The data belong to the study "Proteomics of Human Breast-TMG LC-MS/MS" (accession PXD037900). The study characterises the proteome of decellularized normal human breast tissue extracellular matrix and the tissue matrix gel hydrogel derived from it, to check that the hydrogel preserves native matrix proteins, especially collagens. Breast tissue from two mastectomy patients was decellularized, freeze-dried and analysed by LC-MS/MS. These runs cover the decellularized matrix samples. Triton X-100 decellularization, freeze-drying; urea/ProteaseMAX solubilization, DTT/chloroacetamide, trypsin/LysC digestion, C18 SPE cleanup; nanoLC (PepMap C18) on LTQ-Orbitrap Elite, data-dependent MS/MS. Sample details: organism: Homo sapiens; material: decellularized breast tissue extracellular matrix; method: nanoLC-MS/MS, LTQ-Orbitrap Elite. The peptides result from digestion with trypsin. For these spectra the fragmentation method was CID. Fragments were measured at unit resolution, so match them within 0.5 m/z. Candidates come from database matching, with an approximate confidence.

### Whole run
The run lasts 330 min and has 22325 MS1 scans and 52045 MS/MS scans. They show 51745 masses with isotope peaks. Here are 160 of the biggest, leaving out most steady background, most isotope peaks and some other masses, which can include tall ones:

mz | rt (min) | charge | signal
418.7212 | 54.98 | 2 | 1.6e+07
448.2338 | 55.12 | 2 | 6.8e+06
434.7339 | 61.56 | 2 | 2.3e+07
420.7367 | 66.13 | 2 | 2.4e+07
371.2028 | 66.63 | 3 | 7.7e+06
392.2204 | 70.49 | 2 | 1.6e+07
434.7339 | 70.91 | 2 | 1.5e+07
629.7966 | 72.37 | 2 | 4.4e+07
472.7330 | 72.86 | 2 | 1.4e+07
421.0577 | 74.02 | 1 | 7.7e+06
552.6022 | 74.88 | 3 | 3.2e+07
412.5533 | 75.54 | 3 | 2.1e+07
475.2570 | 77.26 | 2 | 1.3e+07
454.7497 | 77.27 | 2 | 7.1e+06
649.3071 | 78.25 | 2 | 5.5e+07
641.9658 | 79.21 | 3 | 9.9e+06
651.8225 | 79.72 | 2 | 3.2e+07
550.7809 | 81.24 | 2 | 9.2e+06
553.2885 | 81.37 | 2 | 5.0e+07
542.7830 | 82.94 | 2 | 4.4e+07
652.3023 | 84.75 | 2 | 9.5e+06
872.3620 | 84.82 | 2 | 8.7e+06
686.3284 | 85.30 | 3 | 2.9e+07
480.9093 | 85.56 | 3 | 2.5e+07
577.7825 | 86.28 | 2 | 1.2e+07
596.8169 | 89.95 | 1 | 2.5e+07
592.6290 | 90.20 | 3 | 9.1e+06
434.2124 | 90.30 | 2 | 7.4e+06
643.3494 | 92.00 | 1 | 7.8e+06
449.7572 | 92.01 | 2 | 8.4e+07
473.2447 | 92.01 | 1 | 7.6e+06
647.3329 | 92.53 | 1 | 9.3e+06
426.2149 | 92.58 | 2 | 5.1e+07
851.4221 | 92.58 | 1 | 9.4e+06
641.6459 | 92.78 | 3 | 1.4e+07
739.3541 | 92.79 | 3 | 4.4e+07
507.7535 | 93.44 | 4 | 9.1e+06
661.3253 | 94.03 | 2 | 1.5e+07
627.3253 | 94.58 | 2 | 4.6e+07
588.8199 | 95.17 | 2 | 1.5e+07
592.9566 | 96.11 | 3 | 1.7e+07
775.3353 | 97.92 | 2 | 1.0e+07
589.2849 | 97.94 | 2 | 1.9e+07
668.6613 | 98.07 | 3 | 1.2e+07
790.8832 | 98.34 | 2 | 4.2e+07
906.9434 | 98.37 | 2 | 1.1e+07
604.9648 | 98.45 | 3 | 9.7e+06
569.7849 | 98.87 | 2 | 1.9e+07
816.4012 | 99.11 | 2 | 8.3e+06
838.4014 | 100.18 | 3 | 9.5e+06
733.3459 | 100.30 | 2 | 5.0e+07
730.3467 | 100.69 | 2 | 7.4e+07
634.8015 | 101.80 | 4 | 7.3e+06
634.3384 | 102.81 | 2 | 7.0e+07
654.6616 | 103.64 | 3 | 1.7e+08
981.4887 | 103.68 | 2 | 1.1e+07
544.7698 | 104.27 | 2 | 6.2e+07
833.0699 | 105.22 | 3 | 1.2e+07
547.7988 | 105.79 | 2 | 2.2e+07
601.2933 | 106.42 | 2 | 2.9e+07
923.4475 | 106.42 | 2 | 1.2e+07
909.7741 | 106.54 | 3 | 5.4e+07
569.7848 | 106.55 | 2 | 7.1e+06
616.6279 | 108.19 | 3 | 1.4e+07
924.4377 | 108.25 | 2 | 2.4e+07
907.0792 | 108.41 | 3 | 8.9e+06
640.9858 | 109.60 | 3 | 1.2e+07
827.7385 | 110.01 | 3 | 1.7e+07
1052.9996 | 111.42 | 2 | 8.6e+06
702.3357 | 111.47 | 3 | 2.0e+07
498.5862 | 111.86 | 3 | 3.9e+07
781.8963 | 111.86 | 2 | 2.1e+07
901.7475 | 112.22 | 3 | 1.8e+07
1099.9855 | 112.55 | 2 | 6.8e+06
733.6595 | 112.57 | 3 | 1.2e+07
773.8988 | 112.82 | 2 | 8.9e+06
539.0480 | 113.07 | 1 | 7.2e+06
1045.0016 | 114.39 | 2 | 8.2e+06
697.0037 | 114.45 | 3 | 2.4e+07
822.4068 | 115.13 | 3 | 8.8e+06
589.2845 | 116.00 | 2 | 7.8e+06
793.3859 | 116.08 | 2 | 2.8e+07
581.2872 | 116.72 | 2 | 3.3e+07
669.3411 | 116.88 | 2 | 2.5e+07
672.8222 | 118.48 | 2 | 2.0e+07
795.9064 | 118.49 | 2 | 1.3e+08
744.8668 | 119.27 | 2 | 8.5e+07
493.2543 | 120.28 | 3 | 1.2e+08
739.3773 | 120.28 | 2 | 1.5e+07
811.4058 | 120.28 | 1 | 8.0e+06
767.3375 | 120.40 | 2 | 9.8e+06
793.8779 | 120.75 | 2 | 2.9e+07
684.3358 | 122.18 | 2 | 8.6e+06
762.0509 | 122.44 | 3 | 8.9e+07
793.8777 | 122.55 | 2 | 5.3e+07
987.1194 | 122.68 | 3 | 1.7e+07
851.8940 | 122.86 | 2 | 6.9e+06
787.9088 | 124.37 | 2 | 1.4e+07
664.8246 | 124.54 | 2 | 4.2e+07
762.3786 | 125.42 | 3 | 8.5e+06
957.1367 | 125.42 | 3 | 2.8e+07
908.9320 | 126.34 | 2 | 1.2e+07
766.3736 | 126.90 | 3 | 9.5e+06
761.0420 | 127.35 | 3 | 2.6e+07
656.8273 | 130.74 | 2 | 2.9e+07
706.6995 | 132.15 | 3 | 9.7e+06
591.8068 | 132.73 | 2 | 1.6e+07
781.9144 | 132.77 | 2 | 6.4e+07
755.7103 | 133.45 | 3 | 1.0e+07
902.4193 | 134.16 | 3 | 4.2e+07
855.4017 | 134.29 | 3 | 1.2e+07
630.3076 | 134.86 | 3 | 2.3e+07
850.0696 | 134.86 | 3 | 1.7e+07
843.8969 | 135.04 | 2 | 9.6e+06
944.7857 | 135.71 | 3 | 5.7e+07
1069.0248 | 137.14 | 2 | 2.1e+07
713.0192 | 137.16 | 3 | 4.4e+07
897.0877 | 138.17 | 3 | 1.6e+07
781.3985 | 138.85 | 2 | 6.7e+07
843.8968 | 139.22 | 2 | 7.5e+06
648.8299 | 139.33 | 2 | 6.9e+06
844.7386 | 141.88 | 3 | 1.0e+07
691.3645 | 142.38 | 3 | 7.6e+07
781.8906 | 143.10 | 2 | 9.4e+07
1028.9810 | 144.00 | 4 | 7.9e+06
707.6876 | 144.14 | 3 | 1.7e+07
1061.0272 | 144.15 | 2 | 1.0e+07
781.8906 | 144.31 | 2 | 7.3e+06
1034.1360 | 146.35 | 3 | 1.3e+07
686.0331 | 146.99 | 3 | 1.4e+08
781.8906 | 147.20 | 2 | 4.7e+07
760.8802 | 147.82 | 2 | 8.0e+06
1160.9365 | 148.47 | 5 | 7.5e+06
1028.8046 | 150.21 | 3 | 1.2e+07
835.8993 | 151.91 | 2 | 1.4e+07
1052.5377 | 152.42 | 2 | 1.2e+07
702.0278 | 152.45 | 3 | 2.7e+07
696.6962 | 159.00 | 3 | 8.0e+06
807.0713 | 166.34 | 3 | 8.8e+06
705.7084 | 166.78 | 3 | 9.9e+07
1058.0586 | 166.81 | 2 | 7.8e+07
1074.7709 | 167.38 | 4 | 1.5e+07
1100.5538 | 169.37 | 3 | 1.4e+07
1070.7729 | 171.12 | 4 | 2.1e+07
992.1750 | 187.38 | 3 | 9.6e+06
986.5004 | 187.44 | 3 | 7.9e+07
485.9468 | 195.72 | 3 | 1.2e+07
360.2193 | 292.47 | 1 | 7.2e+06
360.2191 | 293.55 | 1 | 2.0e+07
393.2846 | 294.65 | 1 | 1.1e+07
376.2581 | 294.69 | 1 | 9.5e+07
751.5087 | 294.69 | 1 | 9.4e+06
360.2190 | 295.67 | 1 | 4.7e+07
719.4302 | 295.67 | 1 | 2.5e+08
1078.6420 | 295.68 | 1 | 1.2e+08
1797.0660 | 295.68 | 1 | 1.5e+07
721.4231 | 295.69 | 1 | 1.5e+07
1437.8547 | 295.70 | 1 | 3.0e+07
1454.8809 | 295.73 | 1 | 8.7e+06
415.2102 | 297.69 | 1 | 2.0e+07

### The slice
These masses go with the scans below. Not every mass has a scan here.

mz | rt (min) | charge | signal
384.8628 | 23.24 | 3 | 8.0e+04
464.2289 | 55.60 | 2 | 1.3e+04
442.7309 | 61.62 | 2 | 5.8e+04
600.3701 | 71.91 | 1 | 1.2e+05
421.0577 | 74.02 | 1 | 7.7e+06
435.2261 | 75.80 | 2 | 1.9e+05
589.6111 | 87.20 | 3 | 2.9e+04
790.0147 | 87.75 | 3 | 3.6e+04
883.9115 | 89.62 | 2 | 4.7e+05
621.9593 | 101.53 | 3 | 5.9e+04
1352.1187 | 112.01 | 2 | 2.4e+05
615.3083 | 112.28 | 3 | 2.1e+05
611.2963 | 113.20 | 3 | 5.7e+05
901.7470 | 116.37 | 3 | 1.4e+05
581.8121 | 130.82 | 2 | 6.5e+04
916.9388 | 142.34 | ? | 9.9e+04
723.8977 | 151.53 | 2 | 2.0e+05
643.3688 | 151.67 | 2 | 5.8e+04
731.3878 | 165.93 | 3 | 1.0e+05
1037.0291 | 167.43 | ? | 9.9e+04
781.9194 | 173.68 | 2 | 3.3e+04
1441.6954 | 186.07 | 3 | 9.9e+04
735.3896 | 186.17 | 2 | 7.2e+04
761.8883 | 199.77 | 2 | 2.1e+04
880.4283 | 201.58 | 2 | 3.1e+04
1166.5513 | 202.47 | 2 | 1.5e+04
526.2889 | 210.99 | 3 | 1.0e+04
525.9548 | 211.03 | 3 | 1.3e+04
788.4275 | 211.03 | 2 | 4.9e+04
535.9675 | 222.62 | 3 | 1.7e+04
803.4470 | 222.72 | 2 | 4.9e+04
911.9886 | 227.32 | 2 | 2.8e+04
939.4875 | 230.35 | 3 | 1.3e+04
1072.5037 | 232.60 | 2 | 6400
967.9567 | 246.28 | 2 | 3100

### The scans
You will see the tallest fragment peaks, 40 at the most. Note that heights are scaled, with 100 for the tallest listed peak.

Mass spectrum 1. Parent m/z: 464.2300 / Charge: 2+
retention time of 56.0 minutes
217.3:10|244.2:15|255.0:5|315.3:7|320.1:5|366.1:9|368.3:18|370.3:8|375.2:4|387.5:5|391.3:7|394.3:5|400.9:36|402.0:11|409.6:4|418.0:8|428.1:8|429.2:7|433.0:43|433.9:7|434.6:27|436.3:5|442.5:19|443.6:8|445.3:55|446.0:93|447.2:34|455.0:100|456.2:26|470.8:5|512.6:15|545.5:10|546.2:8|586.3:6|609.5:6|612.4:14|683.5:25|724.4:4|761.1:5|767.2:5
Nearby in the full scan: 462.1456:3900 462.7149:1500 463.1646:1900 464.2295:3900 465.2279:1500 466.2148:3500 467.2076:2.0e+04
Best match: none found

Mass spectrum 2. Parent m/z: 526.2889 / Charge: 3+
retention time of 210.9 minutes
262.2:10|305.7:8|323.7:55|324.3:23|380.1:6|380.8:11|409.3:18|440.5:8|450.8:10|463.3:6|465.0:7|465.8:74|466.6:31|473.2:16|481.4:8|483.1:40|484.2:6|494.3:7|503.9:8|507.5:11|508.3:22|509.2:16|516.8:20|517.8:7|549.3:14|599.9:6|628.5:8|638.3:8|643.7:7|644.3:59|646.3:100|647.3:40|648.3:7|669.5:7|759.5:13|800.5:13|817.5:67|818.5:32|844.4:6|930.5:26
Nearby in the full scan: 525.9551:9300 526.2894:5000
Best match: NFVETLIIPSTWR picked at isotope +1, very likely
Peak identities: [(262.2, "b(2)"), (323.7, "y(5)^2"), (380.1, "y(6)^2"), (409.3, "b(7)^2"), (465.8, "b(8)^2"), (473.2, "b(4)-NH3"), (549.3, "y(4)"), (646.3, "y(5)"), (647.3, "y(5)+i"), (759.5, "y(6)"), (817.5, "b(7)"), (818.5, "b(7)+i"), (930.5, "b(8)")]

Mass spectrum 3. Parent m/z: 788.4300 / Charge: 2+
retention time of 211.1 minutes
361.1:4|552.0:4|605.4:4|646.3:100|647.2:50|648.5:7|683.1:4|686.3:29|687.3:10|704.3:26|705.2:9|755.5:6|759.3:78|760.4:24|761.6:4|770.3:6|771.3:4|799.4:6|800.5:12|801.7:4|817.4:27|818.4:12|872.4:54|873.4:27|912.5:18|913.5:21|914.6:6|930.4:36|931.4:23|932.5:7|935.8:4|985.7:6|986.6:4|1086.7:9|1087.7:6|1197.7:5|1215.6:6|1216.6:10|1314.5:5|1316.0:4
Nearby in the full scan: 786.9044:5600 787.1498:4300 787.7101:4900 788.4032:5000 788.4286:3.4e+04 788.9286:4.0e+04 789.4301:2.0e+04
Best match: NFVETLIIPSTWR, near certain
Peak identities: [(646.3, "y(5)"), (647.2, "y(5)+i"), (686.3, "b(6)-H2O"), (687.3, "b(6)-H2O+i"), (704.3, "b(6)"), (705.2, "b(6)+i"), (759.3, "y(6)"), (760.4, "y(6)+i"), (799.4, "b(7)-H2O"), (817.4, "b(7)"), (818.4, "b(7)+i"), (872.4, "y(7)"), (873.4, "y(7)+i"), (912.5, "b(8)-H2O"), (913.5, "b(8)-NH3"), (914.6, "b(8)-NH3+i"), (930.4, "b(8)"), (931.4, "b(8)+i"), (1086.7, "y(9)"), (1087.7, "y(9)+i")]

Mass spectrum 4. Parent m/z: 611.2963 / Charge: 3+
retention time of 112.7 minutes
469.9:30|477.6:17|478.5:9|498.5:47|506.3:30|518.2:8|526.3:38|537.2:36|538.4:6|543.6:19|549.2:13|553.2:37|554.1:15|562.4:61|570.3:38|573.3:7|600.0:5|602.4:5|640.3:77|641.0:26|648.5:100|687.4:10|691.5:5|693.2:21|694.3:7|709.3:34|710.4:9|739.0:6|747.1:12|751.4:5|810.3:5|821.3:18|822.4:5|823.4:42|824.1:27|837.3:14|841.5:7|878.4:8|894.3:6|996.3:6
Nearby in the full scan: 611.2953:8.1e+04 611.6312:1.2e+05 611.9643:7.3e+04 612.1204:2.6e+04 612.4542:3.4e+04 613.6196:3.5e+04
Best match: GEP(+15.99)GPVGVQGPPGPAGEEGK, long shot; GEPGPVGVQGPP(+15.99)GPAGEEGK, long shot
These differ only in where the modification sits.
Peak identities (best match): [(469.9, "y(10)^2"), (498.5, "y(11)^2"), (553.2, "b(6)"), (554.1, "b(6)+i"), (562.4, "y(12)^2"), (640.3, "y(14)^2"), (648.5, "b(15)-H2O^2"), (687.4, "y(7)"), (709.3, "b(8)"), (710.4, "b(8)+i"), (823.4, "y(18)^2"), (837.3, "b(9)"), (841.5, "y(9)"), (894.3, "b(10)")]

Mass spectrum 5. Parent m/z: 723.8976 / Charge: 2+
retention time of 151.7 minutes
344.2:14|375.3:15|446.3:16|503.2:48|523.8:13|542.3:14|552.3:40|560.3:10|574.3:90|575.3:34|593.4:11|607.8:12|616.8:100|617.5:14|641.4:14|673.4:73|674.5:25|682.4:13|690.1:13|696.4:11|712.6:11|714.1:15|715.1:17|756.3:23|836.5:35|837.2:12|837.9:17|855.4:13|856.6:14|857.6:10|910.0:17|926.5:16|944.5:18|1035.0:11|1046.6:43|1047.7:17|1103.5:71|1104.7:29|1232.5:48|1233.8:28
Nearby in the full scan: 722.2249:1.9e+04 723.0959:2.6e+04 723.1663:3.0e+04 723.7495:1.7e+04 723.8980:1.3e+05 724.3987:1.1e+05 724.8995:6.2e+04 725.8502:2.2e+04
Best match: TIEGPLYVAGATVR, near certain
Peak identities: [(344.2, "b(3)"), (375.3, "y(3)"), (446.3, "y(4)"), (503.2, "y(5)"), (523.8, "y(10)^2"), (552.3, "y(11)^2"), (574.3, "y(6)"), (575.3, "y(6)+i"), (593.4, "b(6)-H2O"), (607.8, "y(12)-H2O^2"), (616.8, "y(12)^2"), (673.4, "y(7)"), (674.5, "y(7)+i"), (715.1, "precursor-H2O^2"), (756.3, "b(7)-H2O"), (836.5, "y(8)"), (855.4, "b(8)-H2O"), (926.5, "b(9)-H2O"), (944.5, "b(9)"), (1046.6, "y(10)"), (1047.7, "y(10)+i"), (1103.5, "y(11)"), (1232.5, "y(12)")]

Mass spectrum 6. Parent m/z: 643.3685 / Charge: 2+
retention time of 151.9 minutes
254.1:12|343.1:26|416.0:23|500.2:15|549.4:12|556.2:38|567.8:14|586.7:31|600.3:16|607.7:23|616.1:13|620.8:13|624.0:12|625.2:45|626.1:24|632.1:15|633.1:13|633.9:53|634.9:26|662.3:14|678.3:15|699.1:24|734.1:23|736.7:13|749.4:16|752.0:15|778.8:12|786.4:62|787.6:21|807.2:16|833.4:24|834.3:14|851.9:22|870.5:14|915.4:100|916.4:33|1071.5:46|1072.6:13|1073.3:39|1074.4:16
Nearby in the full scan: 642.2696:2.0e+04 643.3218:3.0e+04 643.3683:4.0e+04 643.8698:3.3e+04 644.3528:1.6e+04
Best match: LTGVEGEALGIVK, near certain
Peak identities: [(254.1, "b(3)-H2O"), (343.1, "a(4)"), (500.2, "b(5)"), (586.7, "y(12)^2"), (600.3, "y(6)"), (633.9, "precursor-H2O^2"), (786.4, "y(8)"), (787.6, "y(8)+i"), (870.5, "b(9)"), (915.4, "y(9)"), (916.4, "y(9)+i"), (1071.5, "y(11)"), (1072.6, "y(11)+i")]

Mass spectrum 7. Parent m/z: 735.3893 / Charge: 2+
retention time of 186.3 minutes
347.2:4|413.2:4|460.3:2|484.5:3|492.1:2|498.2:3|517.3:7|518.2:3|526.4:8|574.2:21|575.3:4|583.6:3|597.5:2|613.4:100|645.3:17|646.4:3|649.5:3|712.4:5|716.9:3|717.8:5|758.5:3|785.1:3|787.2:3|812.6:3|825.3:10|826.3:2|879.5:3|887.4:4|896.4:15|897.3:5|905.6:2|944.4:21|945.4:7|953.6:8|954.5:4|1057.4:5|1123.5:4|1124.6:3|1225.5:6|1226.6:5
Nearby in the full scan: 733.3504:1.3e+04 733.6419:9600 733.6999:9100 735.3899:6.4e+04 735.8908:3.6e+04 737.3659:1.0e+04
Best match: MLPALGELAGGIGDR, near certain
Peak identities: [(347.2, "y(3)"), (413.2, "b(4)"), (460.3, "y(4)"), (498.2, "a(5)"), (517.3, "y(5)"), (518.2, "y(5)+i"), (526.4, "b(5)"), (574.2, "y(6)"), (575.3, "y(6)+i"), (613.4, "y(13)^2"), (645.3, "y(7)"), (646.4, "y(7)+i"), (712.4, "b(7)"), (758.5, "y(8)"), (825.3, "b(8)"), (826.3, "b(8)+i"), (887.4, "y(9)"), (896.4, "b(9)"), (897.3, "b(9)+i"), (944.4, "y(10)"), (945.4, "y(10)+i"), (953.6, "b(10)"), (954.5, "b(10)+i"), (1057.4, "y(11)"), (1123.5, "b(12)"), (1124.6, "b(12)+i"), (1225.5, "y(13)"), (1226.6, "y(13)+i")]

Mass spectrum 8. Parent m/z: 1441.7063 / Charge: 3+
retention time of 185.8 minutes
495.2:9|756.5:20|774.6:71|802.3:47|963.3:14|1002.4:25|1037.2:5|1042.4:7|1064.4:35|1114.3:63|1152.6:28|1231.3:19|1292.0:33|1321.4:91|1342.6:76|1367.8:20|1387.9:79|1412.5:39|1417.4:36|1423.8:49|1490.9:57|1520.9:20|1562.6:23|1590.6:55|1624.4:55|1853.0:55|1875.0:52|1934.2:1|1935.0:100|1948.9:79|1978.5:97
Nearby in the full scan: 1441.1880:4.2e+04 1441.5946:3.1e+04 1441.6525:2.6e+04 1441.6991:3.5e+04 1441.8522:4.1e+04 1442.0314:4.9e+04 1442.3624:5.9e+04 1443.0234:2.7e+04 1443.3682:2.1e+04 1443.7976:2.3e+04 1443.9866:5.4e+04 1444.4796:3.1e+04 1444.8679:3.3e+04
Best match: not identified

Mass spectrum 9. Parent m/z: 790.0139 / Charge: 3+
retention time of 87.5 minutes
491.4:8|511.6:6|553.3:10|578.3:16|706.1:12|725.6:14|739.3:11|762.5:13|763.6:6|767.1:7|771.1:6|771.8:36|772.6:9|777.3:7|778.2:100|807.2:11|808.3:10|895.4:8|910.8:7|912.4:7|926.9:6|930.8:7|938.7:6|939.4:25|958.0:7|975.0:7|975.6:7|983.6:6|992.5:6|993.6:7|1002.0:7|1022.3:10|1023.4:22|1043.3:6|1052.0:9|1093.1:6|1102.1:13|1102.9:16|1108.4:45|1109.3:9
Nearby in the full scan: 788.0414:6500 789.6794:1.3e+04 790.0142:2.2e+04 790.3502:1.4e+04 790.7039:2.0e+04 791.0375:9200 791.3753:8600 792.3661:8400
Best match: APNTPASGAN(+0.98)GDGSM(+15.99)SQTQSGSTVK picked at isotope +1, likely
Peak identities: [(491.4, "y(5)"), (578.3, "y(6)"), (739.3, "a(9)"), (767.1, "b(9)"), (771.8, "b(17)-H2O^2"), (807.2, "y(8)"), (895.4, "b(19)^2"), (938.7, "b(20)^2"), (939.4, "b(11)"), (992.5, "y(21)^2"), (1022.3, "y(10)"), (1102.1, "b(24)-H2O^2")]

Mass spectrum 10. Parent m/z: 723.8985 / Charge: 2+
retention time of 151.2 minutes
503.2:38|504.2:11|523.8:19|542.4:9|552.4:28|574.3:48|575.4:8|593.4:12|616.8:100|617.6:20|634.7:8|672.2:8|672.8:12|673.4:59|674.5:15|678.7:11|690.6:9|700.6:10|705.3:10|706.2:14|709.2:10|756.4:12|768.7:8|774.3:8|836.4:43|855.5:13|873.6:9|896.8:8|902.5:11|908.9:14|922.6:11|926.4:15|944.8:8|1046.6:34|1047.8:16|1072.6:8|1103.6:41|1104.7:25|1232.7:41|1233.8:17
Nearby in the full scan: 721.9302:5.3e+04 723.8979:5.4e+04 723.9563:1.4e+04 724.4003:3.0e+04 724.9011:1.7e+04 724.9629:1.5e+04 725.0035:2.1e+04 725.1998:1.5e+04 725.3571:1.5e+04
Same precursor as scan 5 and at about the same time. Recurring here: scan 5's y(7), y(8), y(10), y(10)^2, y(11), y(11)^2, y(12) and y(12)^2.
Best match: TIEGPLYVAGATVR, near certain
Peak identities: [(503.2, "y(5)"), (504.2, "y(5)+i"), (523.8, "y(10)^2"), (552.4, "y(11)^2"), (574.3, "y(6)"), (575.4, "y(6)+i"), (593.4, "b(6)-H2O"), (616.8, "y(12)^2"), (673.4, "y(7)"), (674.5, "y(7)+i"), (756.4, "b(7)-H2O"), (774.3, "b(7)"), (836.4, "y(8)"), (855.5, "b(8)-H2O"), (873.6, "b(8)"), (926.4, "b(9)-H2O"), (1046.6, "y(10)"), (1047.8, "y(10)+i"), (1072.6, "b(11)"), (1103.6, "y(11)"), (1104.7, "y(11)+i"), (1232.7, "y(12)"), (1233.8, "y(12)+i")]

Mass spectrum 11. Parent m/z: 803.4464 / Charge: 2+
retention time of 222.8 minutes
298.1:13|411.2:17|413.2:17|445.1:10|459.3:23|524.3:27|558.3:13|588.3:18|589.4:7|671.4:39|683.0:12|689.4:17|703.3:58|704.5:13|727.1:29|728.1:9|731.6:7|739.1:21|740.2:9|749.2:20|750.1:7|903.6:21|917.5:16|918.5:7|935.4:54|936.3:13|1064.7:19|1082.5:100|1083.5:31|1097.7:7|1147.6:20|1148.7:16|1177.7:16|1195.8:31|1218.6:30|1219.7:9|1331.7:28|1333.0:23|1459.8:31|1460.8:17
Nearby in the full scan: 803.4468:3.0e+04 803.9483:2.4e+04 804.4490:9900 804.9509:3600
Best match: ALIILFMTDEALQK, near certain
Peak identities: [(298.1, "b(3)"), (411.2, "b(4)"), (459.3, "y(4)"), (524.3, "b(5)"), (588.3, "y(5)"), (589.4, "y(5)+i"), (671.4, "b(6)"), (703.3, "y(6)"), (704.5, "y(6)+i"), (903.6, "b(8)"), (917.5, "y(8)-H2O"), (918.5, "y(8)-H2O+i"), (935.4, "y(8)"), (936.3, "y(8)+i"), (1082.5, "y(9)"), (1083.5, "y(9)+i"), (1147.6, "b(10)"), (1148.7, "b(10)+i"), (1195.8, "y(10)"), (1218.6, "b(11)"), (1219.7, "b(11)+i"), (1331.7, "b(12)"), (1459.8, "b(13)"), (1460.8, "b(13)+i")]

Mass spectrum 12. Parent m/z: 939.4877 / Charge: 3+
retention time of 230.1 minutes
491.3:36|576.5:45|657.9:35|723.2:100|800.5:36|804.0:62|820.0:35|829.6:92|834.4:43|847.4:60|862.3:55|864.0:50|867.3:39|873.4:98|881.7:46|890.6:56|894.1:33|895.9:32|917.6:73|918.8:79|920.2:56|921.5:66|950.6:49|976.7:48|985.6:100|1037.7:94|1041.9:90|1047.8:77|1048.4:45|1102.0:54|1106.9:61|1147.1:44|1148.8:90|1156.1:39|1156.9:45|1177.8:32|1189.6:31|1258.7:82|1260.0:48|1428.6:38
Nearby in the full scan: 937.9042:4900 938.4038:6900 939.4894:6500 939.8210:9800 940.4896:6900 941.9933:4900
Best match: SLFSAVELAPRDPILGLNEAFNADTR, very likely
Peak identities: [(576.5, "y(5)"), (723.2, "y(6)"), (834.4, "b(16)^2"), (847.4, "b(8)"), (890.6, "b(17)^2"), (985.6, "y(18)^2"), (1037.7, "y(9)"), (1041.9, "y(19)^2"), (1047.8, "b(20)^2"), (1106.9, "y(20)^2"), (1156.1, "y(21)^2")]

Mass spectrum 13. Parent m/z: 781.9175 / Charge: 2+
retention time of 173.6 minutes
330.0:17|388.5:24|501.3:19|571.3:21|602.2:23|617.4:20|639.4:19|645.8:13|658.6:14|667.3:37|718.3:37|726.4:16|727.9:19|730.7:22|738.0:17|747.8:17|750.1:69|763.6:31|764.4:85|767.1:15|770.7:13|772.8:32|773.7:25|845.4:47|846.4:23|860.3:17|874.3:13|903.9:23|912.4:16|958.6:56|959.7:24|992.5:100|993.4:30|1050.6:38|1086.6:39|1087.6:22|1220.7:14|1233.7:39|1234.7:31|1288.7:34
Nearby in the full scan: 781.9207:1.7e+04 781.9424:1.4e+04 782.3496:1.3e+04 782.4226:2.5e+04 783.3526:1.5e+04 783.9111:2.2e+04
Best match: TEVFQLNETLLQK, very likely
Peak identities: [(330.0, "b(3)"), (388.5, "y(3)"), (501.3, "y(4)"), (602.2, "y(5)"), (617.4, "y(10)^2"), (667.3, "y(11)^2"), (718.3, "b(6)"), (772.8, "precursor-H2O^2"), (845.4, "y(7)"), (846.4, "y(7)+i"), (958.6, "y(8)"), (959.7, "y(8)+i"), (1086.6, "y(9)"), (1087.6, "y(9)+i"), (1233.7, "y(10)"), (1234.7, "y(10)+i"), (1288.7, "b(11)")]

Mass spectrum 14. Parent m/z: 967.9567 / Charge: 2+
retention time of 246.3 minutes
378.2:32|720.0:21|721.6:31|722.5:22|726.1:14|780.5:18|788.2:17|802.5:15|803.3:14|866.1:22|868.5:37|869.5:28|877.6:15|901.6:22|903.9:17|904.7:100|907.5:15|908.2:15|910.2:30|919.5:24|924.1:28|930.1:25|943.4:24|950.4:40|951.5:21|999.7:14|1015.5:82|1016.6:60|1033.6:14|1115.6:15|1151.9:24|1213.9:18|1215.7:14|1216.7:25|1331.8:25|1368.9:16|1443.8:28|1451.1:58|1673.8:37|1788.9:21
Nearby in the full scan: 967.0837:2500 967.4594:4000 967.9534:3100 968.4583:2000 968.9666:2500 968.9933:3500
Best match: DFDLIDTVFFSTSNAGGK picked at isotope +1, very likely; DFDLIDTVFFSTSN(+0.98)AGGK, long shot
Deamidation and a 13C precursor both add about 1 Da.
Peak identities (best match): [(378.2, "b(3)"), (721.6, "y(8)"), (802.5, "b(7)-H2O"), (868.5, "y(9)"), (910.2, "y(17)^2"), (919.5, "b(8)"), (1015.5, "y(10)"), (1016.6, "y(10)+i"), (1215.7, "y(12)"), (1443.8, "y(14)"), (1673.8, "b(15)")]

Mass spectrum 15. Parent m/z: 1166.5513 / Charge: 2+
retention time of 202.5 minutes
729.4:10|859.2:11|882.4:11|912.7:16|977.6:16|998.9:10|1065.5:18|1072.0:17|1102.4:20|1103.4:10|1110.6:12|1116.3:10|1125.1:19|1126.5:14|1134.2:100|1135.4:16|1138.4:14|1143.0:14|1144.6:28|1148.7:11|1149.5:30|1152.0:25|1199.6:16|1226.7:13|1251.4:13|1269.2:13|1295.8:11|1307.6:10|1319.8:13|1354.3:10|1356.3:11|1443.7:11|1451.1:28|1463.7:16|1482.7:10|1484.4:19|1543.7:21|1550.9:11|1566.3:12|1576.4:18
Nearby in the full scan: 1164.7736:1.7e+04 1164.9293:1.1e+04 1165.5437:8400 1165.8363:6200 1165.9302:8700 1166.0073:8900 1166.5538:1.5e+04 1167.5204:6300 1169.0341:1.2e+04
Best match: no confident match

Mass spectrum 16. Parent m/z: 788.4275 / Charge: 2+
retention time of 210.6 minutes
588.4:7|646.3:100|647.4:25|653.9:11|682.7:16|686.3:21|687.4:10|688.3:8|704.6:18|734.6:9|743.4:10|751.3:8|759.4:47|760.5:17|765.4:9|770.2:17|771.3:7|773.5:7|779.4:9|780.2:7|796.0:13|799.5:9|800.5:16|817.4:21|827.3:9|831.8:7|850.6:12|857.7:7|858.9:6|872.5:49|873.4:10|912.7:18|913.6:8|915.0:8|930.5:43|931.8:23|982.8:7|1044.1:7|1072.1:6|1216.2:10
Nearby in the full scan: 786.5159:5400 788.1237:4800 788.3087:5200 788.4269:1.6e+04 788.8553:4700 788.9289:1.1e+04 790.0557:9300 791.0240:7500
The same precursor as scan 3 and at about the same time. Recurring here: scan 3's b(7), b(8), y(5), y(6) and y(7).
Best match: NFVETLIIPSTWR, very likely
Peak identities: [(646.3, "y(5)"), (647.4, "y(5)+i"), (686.3, "b(6)-H2O"), (687.4, "b(6)-H2O+i"), (759.4, "y(6)"), (760.5, "y(6)+i"), (779.4, "precursor-H2O^2"), (799.5, "b(7)-H2O"), (800.5, "b(7)-NH3"), (817.4, "b(7)"), (872.5, "y(7)"), (873.4, "y(7)+i"), (930.5, "b(8)")]

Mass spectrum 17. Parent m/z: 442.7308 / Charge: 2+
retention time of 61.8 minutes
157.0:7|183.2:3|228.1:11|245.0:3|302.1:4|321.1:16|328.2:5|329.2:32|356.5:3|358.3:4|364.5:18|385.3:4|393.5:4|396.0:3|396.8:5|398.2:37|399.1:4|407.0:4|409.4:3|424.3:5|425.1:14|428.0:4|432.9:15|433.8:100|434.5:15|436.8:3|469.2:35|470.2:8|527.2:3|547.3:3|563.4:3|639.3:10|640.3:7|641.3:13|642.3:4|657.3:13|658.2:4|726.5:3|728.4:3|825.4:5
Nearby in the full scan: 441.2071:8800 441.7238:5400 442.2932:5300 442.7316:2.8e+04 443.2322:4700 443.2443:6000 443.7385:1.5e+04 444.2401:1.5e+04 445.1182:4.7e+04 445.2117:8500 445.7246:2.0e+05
Best match: VGAP(+15.99)GP(+15.99)AGAR, likely
Peak identities: [(228.1, "b(3)"), (329.2, "y(7)^2"), (364.5, "y(8)^2"), (398.2, "b(5)"), (399.1, "b(5)+i"), (433.8, "precursor-H2O^2"), (434.5, "precursor-NH3^2"), (527.2, "y(6)-NH3"), (639.3, "b(8)"), (657.3, "y(7)"), (658.2, "y(7)+i"), (728.4, "y(8)")]

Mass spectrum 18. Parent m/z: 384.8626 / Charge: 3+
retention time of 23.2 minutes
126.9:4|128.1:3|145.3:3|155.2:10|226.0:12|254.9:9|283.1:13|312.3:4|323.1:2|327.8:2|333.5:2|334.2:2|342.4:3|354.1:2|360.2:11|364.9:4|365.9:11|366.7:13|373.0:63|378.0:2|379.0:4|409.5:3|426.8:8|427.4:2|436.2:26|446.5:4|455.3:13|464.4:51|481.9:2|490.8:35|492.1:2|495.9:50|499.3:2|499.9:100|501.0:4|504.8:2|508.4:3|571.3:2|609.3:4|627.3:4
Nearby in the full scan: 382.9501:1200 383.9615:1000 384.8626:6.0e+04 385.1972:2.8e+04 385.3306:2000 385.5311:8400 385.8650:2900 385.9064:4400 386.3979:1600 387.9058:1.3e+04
Best match: GPAGPQGP(+15.99)RGDK, long shot
Peak identities: [(155.2, "b(2)"), (226.0, "b(3)"), (254.9, "b(6)^2"), (283.1, "b(4) or b(7)^2"), (323.1, "y(6)^2"), (365.9, "y(11)^3"), (436.2, "y(8)^2"), (446.5, "b(10)^2"), (455.3, "y(9)-H2O^2"), (464.4, "y(9)^2"), (490.8, "y(10)-H2O^2"), (499.9, "y(10)^2"), (508.4, "b(6)")]

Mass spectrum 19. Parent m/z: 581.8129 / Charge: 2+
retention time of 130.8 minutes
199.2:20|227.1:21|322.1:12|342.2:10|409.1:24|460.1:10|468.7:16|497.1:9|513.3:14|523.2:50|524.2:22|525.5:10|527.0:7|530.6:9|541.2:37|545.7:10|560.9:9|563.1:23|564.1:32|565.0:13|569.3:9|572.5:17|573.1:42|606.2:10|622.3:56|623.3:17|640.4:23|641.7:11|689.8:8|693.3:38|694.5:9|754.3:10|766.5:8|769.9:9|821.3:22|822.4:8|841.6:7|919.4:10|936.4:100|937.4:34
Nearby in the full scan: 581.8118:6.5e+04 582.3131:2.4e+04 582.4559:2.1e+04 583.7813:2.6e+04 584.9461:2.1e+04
Best match: LIDQAVNSFR, near certain
Peak identities: [(199.2, "a(2)"), (227.1, "b(2)"), (322.1, "y(2)"), (342.2, "b(3)"), (409.1, "y(3)"), (468.7, "y(8)^2"), (523.2, "y(4)"), (525.5, "y(9)^2"), (541.2, "b(5)"), (573.1, "precursor-H2O^2"), (622.3, "y(5)"), (640.4, "b(6)"), (693.3, "y(6)"), (754.3, "b(7)"), (821.3, "y(7)"), (822.4, "y(7)+i"), (919.4, "y(8)-NH3"), (936.4, "y(8)"), (937.4, "y(8)+i")]

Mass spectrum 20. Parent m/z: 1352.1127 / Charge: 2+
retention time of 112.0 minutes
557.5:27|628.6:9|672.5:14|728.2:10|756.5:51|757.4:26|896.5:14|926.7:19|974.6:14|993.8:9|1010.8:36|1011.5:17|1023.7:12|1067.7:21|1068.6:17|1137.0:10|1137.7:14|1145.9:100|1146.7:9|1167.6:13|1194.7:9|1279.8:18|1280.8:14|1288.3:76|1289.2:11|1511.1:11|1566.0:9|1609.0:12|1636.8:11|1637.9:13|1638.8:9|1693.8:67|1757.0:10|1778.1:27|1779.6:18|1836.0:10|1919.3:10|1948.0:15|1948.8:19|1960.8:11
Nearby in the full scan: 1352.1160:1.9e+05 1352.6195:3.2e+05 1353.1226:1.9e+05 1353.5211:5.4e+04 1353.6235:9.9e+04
Best match: GAP(+15.99)GDRGEP(+15.99)GPP(+15.99)GPAGFAGPP(+15.99)GADGQPGAK, long shot
Peak identities: [(557.5, "y(6)"), (672.5, "y(7)"), (756.5, "b(8)"), (757.4, "b(8)+i"), (926.7, "b(10)"), (974.6, "y(22)^2"), (1010.8, "y(11)"), (1023.7, "b(11)"), (1067.7, "y(12)"), (1068.6, "y(12)+i"), (1145.9, "y(25)^2"), (1288.3, "y(28)^2"), (1511.1, "y(17)"), (1566.0, "b(17)"), (1609.0, "a(18)"), (1636.8, "b(18)"), (1637.9, "b(18)+i"), (1693.8, "b(19)"), (1778.1, "y(20)"), (1948.0, "y(22)"), (1948.8, "y(22)+i"), (1960.8, "b(22)")]

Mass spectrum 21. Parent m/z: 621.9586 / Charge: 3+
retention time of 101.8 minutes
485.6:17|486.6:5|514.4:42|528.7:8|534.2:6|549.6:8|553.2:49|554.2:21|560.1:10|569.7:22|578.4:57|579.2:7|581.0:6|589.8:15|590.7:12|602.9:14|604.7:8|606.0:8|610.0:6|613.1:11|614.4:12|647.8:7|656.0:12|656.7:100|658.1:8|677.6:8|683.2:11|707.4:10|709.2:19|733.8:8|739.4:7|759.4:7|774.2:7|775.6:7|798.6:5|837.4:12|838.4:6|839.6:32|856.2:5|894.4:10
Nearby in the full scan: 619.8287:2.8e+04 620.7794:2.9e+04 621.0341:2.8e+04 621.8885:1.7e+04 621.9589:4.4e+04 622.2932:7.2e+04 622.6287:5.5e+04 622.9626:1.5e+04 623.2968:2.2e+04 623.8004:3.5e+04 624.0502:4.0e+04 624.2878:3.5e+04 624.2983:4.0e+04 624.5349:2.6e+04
Best match: GEP(+15.99)GPVGVQGPP(+15.99)GP(+15.99)AGEEGK, long shot; GEP(+15.99)GPVGVQGP(+15.99)P(+15.99)GPAGEEGK, long shot
These differ only in where the modification sits.
Peak identities (best match): [(485.6, "y(10)^2"), (514.4, "y(11)^2"), (553.2, "b(6)"), (554.2, "b(6)+i"), (578.4, "y(12)^2"), (656.7, "y(14)^2"), (709.2, "b(8)"), (837.4, "b(9)"), (838.4, "b(9)+i"), (839.6, "y(18)^2"), (894.4, "b(10)")]

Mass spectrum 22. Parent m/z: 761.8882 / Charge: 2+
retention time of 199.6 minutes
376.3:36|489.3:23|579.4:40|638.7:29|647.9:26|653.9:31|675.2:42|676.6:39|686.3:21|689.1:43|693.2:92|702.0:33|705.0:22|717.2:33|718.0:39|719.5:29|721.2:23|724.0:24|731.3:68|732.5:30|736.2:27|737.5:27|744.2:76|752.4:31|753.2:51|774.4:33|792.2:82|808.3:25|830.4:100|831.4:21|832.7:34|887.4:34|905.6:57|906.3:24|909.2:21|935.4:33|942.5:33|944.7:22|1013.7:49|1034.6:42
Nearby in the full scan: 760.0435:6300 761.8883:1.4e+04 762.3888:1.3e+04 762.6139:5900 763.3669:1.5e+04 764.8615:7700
Best match: DLFIELVNTSESR, near certain
Peak identities: [(376.3, "b(3)"), (489.3, "b(4)"), (579.4, "y(5)"), (647.9, "y(11)^2"), (693.2, "y(6)"), (731.3, "b(6)"), (753.2, "precursor-H2O^2"), (792.2, "y(7)"), (830.4, "b(7)"), (831.4, "b(7)+i"), (905.6, "y(8)"), (944.7, "b(8)"), (1034.6, "y(9)")]

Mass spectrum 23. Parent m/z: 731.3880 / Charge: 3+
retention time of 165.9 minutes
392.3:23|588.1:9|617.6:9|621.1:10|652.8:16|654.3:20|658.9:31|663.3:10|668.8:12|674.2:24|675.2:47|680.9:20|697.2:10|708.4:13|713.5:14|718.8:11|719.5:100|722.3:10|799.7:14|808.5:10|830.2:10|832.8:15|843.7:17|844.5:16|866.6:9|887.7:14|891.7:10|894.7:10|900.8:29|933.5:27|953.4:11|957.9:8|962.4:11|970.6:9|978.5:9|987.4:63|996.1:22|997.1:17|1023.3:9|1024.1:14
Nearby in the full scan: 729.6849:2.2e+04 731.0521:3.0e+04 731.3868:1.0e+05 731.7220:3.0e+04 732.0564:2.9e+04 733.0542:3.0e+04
Best match: SLSLNTNISSLQTQQALSASK picked at isotope +1, very likely
Peak identities: [(392.3, "y(4)"), (588.1, "y(11)^2"), (621.1, "b(12)-H2O^2"), (675.2, "y(13)^2"), (713.5, "b(7)-NH3"), (799.7, "b(15)-H2O^2"), (808.5, "b(15)^2"), (843.7, "b(8)"), (891.7, "b(17)-H2O^2"), (900.8, "b(17)^2"), (933.5, "y(9)"), (987.4, "y(19)-H2O^2"), (996.1, "y(19)^2"), (1023.3, "b(20)^2")]

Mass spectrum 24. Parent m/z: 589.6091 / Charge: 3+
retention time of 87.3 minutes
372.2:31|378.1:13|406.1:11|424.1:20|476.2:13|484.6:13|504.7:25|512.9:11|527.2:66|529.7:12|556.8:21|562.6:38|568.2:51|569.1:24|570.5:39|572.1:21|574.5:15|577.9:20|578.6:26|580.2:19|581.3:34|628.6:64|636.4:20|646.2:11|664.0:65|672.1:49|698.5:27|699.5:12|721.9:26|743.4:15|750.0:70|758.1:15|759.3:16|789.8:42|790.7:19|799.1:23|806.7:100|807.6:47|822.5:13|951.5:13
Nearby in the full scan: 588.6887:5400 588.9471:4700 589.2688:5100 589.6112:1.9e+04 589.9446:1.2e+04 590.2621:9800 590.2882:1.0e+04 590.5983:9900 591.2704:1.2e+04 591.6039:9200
Best match: GPNGDAGRP(+15.99)GEPGLM(+15.99)GPR, toss-up; GPNGDAGRP(+15.99)GEPGLMGP(+15.99)R, long shot; GPNGDAGRPGEP(+15.99)GLM(+15.99)GPR, long shot
These differ only in where the modification sits.
Peak identities (best match): [(372.2, "y(7)^2"), (424.1, "b(5)-NH3"), (476.2, "y(4)"), (512.9, "b(11)^2 or y(10)-H2O^2"), (628.6, "y(12)^2"), (646.2, "y(6) or b(14)^2"), (664.0, "y(13)^2"), (743.4, "y(7)"), (750.0, "y(15)^2"), (806.7, "y(16)^2")]

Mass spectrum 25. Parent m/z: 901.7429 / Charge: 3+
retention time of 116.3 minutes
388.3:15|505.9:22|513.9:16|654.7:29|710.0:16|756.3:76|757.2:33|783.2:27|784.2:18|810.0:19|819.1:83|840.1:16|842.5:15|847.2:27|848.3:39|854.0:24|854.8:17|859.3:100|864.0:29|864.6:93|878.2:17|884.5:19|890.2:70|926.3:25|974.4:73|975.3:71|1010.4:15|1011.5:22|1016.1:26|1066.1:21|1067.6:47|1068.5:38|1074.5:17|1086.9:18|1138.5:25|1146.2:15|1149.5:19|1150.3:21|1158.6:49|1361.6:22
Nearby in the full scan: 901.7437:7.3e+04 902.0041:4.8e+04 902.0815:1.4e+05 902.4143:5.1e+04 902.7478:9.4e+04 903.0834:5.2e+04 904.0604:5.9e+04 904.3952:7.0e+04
Best match: GAP(+15.99)GDRGEP(+15.99)GPP(+15.99)GPAGFAGPPGADGQP(+15.99)GAK, long shot
Peak identities: [(388.3, "y(4)"), (505.9, "y(11)^2"), (710.0, "b(16)^2"), (756.3, "b(8)"), (757.2, "b(8)+i"), (783.2, "b(17)^2"), (810.0, "b(18)-H2O^2"), (819.1, "b(18)^2"), (847.2, "b(19)^2"), (859.3, "y(28)^3"), (926.3, "b(10)"), (974.4, "y(22)^2"), (1010.4, "y(11)"), (1066.1, "b(24)^2"), (1067.6, "y(24)^2 or y(12)"), (1138.5, "y(13)"), (1149.5, "b(26)-H2O^2"), (1158.6, "b(26)^2"), (1361.6, "b(15)")]

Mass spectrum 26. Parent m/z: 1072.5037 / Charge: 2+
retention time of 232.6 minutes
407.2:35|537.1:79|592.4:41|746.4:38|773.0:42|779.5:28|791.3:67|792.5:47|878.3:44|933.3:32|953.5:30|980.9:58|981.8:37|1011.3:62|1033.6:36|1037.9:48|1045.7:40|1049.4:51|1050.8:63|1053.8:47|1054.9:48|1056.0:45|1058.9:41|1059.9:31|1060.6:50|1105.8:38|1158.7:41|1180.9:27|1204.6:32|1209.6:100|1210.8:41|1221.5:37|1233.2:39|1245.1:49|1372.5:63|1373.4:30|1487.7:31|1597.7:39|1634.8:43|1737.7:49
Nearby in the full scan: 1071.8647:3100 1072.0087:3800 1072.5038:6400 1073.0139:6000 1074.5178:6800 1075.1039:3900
Best match: LFTFFDYGNVFAEGQPYK picked at isotope +1, very likely
Peak identities: [(407.2, "y(3)"), (592.4, "y(5)"), (792.5, "y(7)"), (1204.6, "b(10)"), (1209.6, "y(11)"), (1210.8, "y(11)+i"), (1372.5, "y(12)"), (1373.4, "y(12)+i"), (1487.7, "y(13)"), (1634.8, "y(14)")]

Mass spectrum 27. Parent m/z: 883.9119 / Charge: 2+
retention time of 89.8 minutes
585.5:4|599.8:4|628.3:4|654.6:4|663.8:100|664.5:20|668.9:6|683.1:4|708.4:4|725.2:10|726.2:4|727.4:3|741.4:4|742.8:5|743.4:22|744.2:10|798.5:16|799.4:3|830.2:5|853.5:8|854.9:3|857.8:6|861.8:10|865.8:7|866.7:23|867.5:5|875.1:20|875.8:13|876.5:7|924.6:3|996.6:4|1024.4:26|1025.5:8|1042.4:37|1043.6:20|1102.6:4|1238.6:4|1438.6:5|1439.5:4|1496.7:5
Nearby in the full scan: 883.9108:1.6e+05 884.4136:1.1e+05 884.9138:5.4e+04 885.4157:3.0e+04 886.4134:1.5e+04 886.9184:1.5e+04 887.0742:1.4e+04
Best match: GPNGDAGRP(+15.99)GEP(+15.99)GLMGPR, long shot
Peak identities: [(599.8, "y(11)^2"), (628.3, "y(12)^2"), (663.8, "y(13)^2"), (708.4, "b(8)-NH3"), (725.2, "b(8)"), (726.2, "b(8)+i"), (743.4, "y(7)"), (744.2, "y(7)+i"), (875.1, "precursor-H2O^2"), (875.8, "precursor-NH3^2"), (1024.4, "b(11)"), (1025.5, "b(11)+i"), (1042.4, "y(10)"), (1238.6, "y(12)-NH3"), (1438.6, "b(15)"), (1439.5, "b(15)+i")]

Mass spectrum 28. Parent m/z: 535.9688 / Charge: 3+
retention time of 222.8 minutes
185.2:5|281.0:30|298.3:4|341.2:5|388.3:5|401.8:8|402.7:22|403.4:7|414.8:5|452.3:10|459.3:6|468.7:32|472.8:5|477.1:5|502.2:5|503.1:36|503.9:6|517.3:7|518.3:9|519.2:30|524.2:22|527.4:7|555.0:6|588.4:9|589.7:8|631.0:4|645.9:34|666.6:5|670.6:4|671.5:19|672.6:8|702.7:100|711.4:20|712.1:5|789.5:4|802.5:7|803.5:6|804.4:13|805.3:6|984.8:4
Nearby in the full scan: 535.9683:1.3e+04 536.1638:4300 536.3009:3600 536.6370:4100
The same neutral mass as scan 11, at another charge and at about the same time. The peaks in common include that scan's b(3), b(6), y(4) and y(5).
Best match: ALIILFMTDEALQK, near certain
Peak identities: [(185.2, "b(2)"), (298.3, "b(3)"), (388.3, "y(3)"), (401.8, "b(7)^2"), (402.7, "y(7)^2"), (452.3, "b(8)^2"), (459.3, "y(4)"), (588.4, "y(5)"), (589.7, "y(10)-NH3^2 or y(10)-H2O^2"), (645.9, "y(11)-H2O^2"), (671.5, "b(6)"), (672.6, "b(6)+i"), (711.4, "y(12)^2"), (802.5, "b(7)"), (804.4, "y(7)"), (805.3, "y(7)+i")]

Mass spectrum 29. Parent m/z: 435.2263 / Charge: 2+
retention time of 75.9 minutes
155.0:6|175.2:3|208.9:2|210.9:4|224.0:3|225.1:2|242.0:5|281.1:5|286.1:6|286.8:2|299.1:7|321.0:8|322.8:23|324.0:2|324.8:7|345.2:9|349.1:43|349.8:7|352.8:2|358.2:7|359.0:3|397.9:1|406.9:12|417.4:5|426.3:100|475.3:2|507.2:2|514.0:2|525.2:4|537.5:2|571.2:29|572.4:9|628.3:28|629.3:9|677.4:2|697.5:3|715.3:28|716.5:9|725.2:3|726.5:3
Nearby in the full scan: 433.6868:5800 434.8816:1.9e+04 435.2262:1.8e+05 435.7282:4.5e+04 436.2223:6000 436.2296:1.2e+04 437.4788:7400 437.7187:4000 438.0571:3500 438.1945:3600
Best match: GPSGLP(+15.99)GP(+15.99)R, toss-up; GSPGLP(+15.99)GP(+15.99)R, long shot
The order of two neighbouring residues is in doubt.
Peak identities (best match): [(155.0, "b(2)"), (175.2, "y(1)"), (224.0, "b(3)-H2O"), (242.0, "b(3)"), (281.1, "b(4)-H2O"), (286.1, "y(5)^2"), (299.1, "b(4)"), (345.2, "y(3)"), (349.1, "y(7)-H2O^2"), (358.2, "y(7)^2"), (406.9, "y(8)^2"), (426.3, "precursor-H2O^2"), (507.2, "b(6)-H2O"), (525.2, "b(6)"), (571.2, "y(5)"), (628.3, "y(6)"), (629.3, "y(6)+i"), (715.3, "y(7)"), (716.5, "y(7)+i")]

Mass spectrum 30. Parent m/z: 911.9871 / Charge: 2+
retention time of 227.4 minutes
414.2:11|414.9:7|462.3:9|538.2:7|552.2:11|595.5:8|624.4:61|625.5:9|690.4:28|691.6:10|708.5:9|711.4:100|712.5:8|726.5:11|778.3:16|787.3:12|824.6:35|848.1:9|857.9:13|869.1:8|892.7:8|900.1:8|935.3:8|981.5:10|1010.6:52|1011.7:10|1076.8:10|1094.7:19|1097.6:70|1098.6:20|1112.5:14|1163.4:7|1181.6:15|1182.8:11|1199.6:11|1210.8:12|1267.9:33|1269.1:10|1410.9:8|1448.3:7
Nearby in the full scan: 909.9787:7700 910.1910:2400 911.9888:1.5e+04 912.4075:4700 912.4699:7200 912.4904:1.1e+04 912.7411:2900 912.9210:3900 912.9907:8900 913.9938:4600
Best match: YSTGFGLSWLSPIGPLK, near certain
Peak identities: [(414.2, "y(4)"), (538.2, "b(5)-H2O"), (624.4, "y(6)"), (625.5, "y(6)+i"), (711.4, "y(7)"), (712.5, "y(7)+i"), (726.5, "b(7)"), (824.6, "y(8)"), (981.5, "b(9)-H2O"), (1010.6, "y(9)"), (1011.7, "y(9)+i"), (1097.6, "y(10)"), (1098.6, "y(10)+i"), (1112.5, "b(10)"), (1181.6, "b(11)-H2O"), (1182.8, "b(11)-H2O+i"), (1199.6, "b(11)"), (1210.8, "y(11)"), (1267.9, "y(12)"), (1269.1, "y(12)+i")]

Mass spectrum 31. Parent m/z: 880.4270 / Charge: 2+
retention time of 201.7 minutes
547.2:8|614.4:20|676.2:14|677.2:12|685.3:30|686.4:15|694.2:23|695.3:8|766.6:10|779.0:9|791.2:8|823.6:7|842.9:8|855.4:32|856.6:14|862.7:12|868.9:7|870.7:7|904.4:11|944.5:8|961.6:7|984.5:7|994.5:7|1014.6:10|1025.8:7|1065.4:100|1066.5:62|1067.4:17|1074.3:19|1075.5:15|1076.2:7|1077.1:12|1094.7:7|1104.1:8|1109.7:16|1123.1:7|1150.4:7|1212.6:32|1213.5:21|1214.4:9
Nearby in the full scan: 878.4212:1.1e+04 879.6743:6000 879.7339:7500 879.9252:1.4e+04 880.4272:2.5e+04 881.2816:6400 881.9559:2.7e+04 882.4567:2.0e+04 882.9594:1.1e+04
Best match: MAASGEFPIGIAFEYR picked at isotope +1, near certain
Peak identities: [(547.2, "b(6)"), (614.4, "y(4)"), (676.2, "b(7)-H2O"), (685.3, "y(5)"), (686.4, "y(5)+i"), (694.2, "b(7)"), (695.3, "b(7)+i"), (779.0, "y(14)^2"), (855.4, "y(7)"), (856.6, "y(7)+i"), (904.4, "b(9)"), (961.6, "b(10)"), (1065.4, "y(9)"), (1066.5, "y(9)+i"), (1212.6, "y(10)"), (1213.5, "y(10)+i")]

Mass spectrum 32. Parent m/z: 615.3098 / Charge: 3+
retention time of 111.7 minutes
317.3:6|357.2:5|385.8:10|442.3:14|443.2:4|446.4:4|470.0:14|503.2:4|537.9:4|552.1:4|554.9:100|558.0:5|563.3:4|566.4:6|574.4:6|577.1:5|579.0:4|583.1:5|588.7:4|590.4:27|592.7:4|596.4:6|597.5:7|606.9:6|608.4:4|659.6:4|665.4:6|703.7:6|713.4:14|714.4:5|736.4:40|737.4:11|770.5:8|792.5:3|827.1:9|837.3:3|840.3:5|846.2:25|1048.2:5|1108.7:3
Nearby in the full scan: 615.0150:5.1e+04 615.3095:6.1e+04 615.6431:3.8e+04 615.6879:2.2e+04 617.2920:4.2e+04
Best match: VGPP(+15.99)GP(+15.99)AGAP(+15.99)GPAGPLGEP(+15.99)GK, long shot; VGP(+15.99)P(+15.99)GPAGAP(+15.99)GPAGPLGEP(+15.99)GK, long shot
These differ only in where the modification sits.
Peak identities (best match): [(317.3, "y(3)"), (385.8, "y(8)^2"), (446.4, "y(4)"), (470.0, "y(10)^2"), (503.2, "y(5)"), (537.9, "b(13)^2"), (554.9, "y(12)^2"), (566.4, "b(14)^2"), (590.4, "y(13)^2 or b(7)-H2O"), (608.4, "b(7)"), (665.4, "b(8)"), (713.4, "y(7)"), (714.4, "y(7)+i"), (736.4, "b(9)"), (737.4, "b(9)+i"), (770.5, "y(8)"), (1108.7, "y(12)")]

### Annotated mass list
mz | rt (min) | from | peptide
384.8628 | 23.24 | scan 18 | GPAGPQGP(+15.99)RGDK (only a guess)
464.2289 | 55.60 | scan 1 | unassigned
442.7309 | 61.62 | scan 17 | VGAP(+15.99)GP(+15.99)AGAR (uncertain)
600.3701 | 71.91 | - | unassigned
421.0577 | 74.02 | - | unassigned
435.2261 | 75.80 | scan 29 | GPSGLP(+15.99)GP(+15.99)R (uncertain)
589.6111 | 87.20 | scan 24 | GPNGDAGRP(+15.99)GEPGLM(+15.99)GPR (only a guess)
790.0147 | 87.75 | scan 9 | APNTPASGAN(+0.98)GDGSM(+15.99)SQTQSGSTVK picked at isotope +1 (uncertain)
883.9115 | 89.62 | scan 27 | GPNGDAGRP(+15.99)GEP(+15.99)GLMGPR (only a guess)
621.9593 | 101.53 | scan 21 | GEP(+15.99)GPVGVQGPP(+15.99)GP(+15.99)AGEEGK (only a guess)
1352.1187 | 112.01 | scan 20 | GAP(+15.99)GDRGEP(+15.99)GPP(+15.99)GPAGFAGPP(+15.99)GADGQPGAK (only a guess)
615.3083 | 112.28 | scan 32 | VGPP(+15.99)GP(+15.99)AGAP(+15.99)GPAGPLGEP(+15.99)GK (only a guess)
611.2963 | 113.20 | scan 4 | GEP(+15.99)GPVGVQGPPGPAGEEGK (only a guess)
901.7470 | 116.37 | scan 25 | GAP(+15.99)GDRGEP(+15.99)GPP(+15.99)GPAGFAGPPGADGQP(+15.99)GAK (only a guess)
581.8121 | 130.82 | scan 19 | LIDQAVNSFR
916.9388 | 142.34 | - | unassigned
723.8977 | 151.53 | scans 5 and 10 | TIEGPLYVAGATVR
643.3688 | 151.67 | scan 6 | LTGVEGEALGIVK
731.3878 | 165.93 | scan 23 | SLSLNTNISSLQTQQALSASK picked at isotope +1
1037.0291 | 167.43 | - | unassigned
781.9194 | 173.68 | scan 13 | TEVFQLNETLLQK
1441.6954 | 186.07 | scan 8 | unassigned
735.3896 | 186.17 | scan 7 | MLPALGELAGGIGDR
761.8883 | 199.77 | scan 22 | DLFIELVNTSESR
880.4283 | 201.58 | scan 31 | MAASGEFPIGIAFEYR picked at isotope +1
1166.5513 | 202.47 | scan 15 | unassigned
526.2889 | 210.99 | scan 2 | NFVETLIIPSTWR picked at isotope +1
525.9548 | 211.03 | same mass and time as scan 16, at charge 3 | NFVETLIIPSTWR
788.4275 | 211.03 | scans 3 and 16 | NFVETLIIPSTWR
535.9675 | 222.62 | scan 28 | ALIILFMTDEALQK
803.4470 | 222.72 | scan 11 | ALIILFMTDEALQK
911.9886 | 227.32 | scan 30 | YSTGFGLSWLSPIGPLK
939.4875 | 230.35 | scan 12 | SLFSAVELAPRDPILGLNEAFNADTR
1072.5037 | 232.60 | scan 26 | LFTFFDYGNVFAEGQPYK picked at isotope +1
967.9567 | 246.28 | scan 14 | DFDLIDTVFFSTSNAGGK picked at isotope +1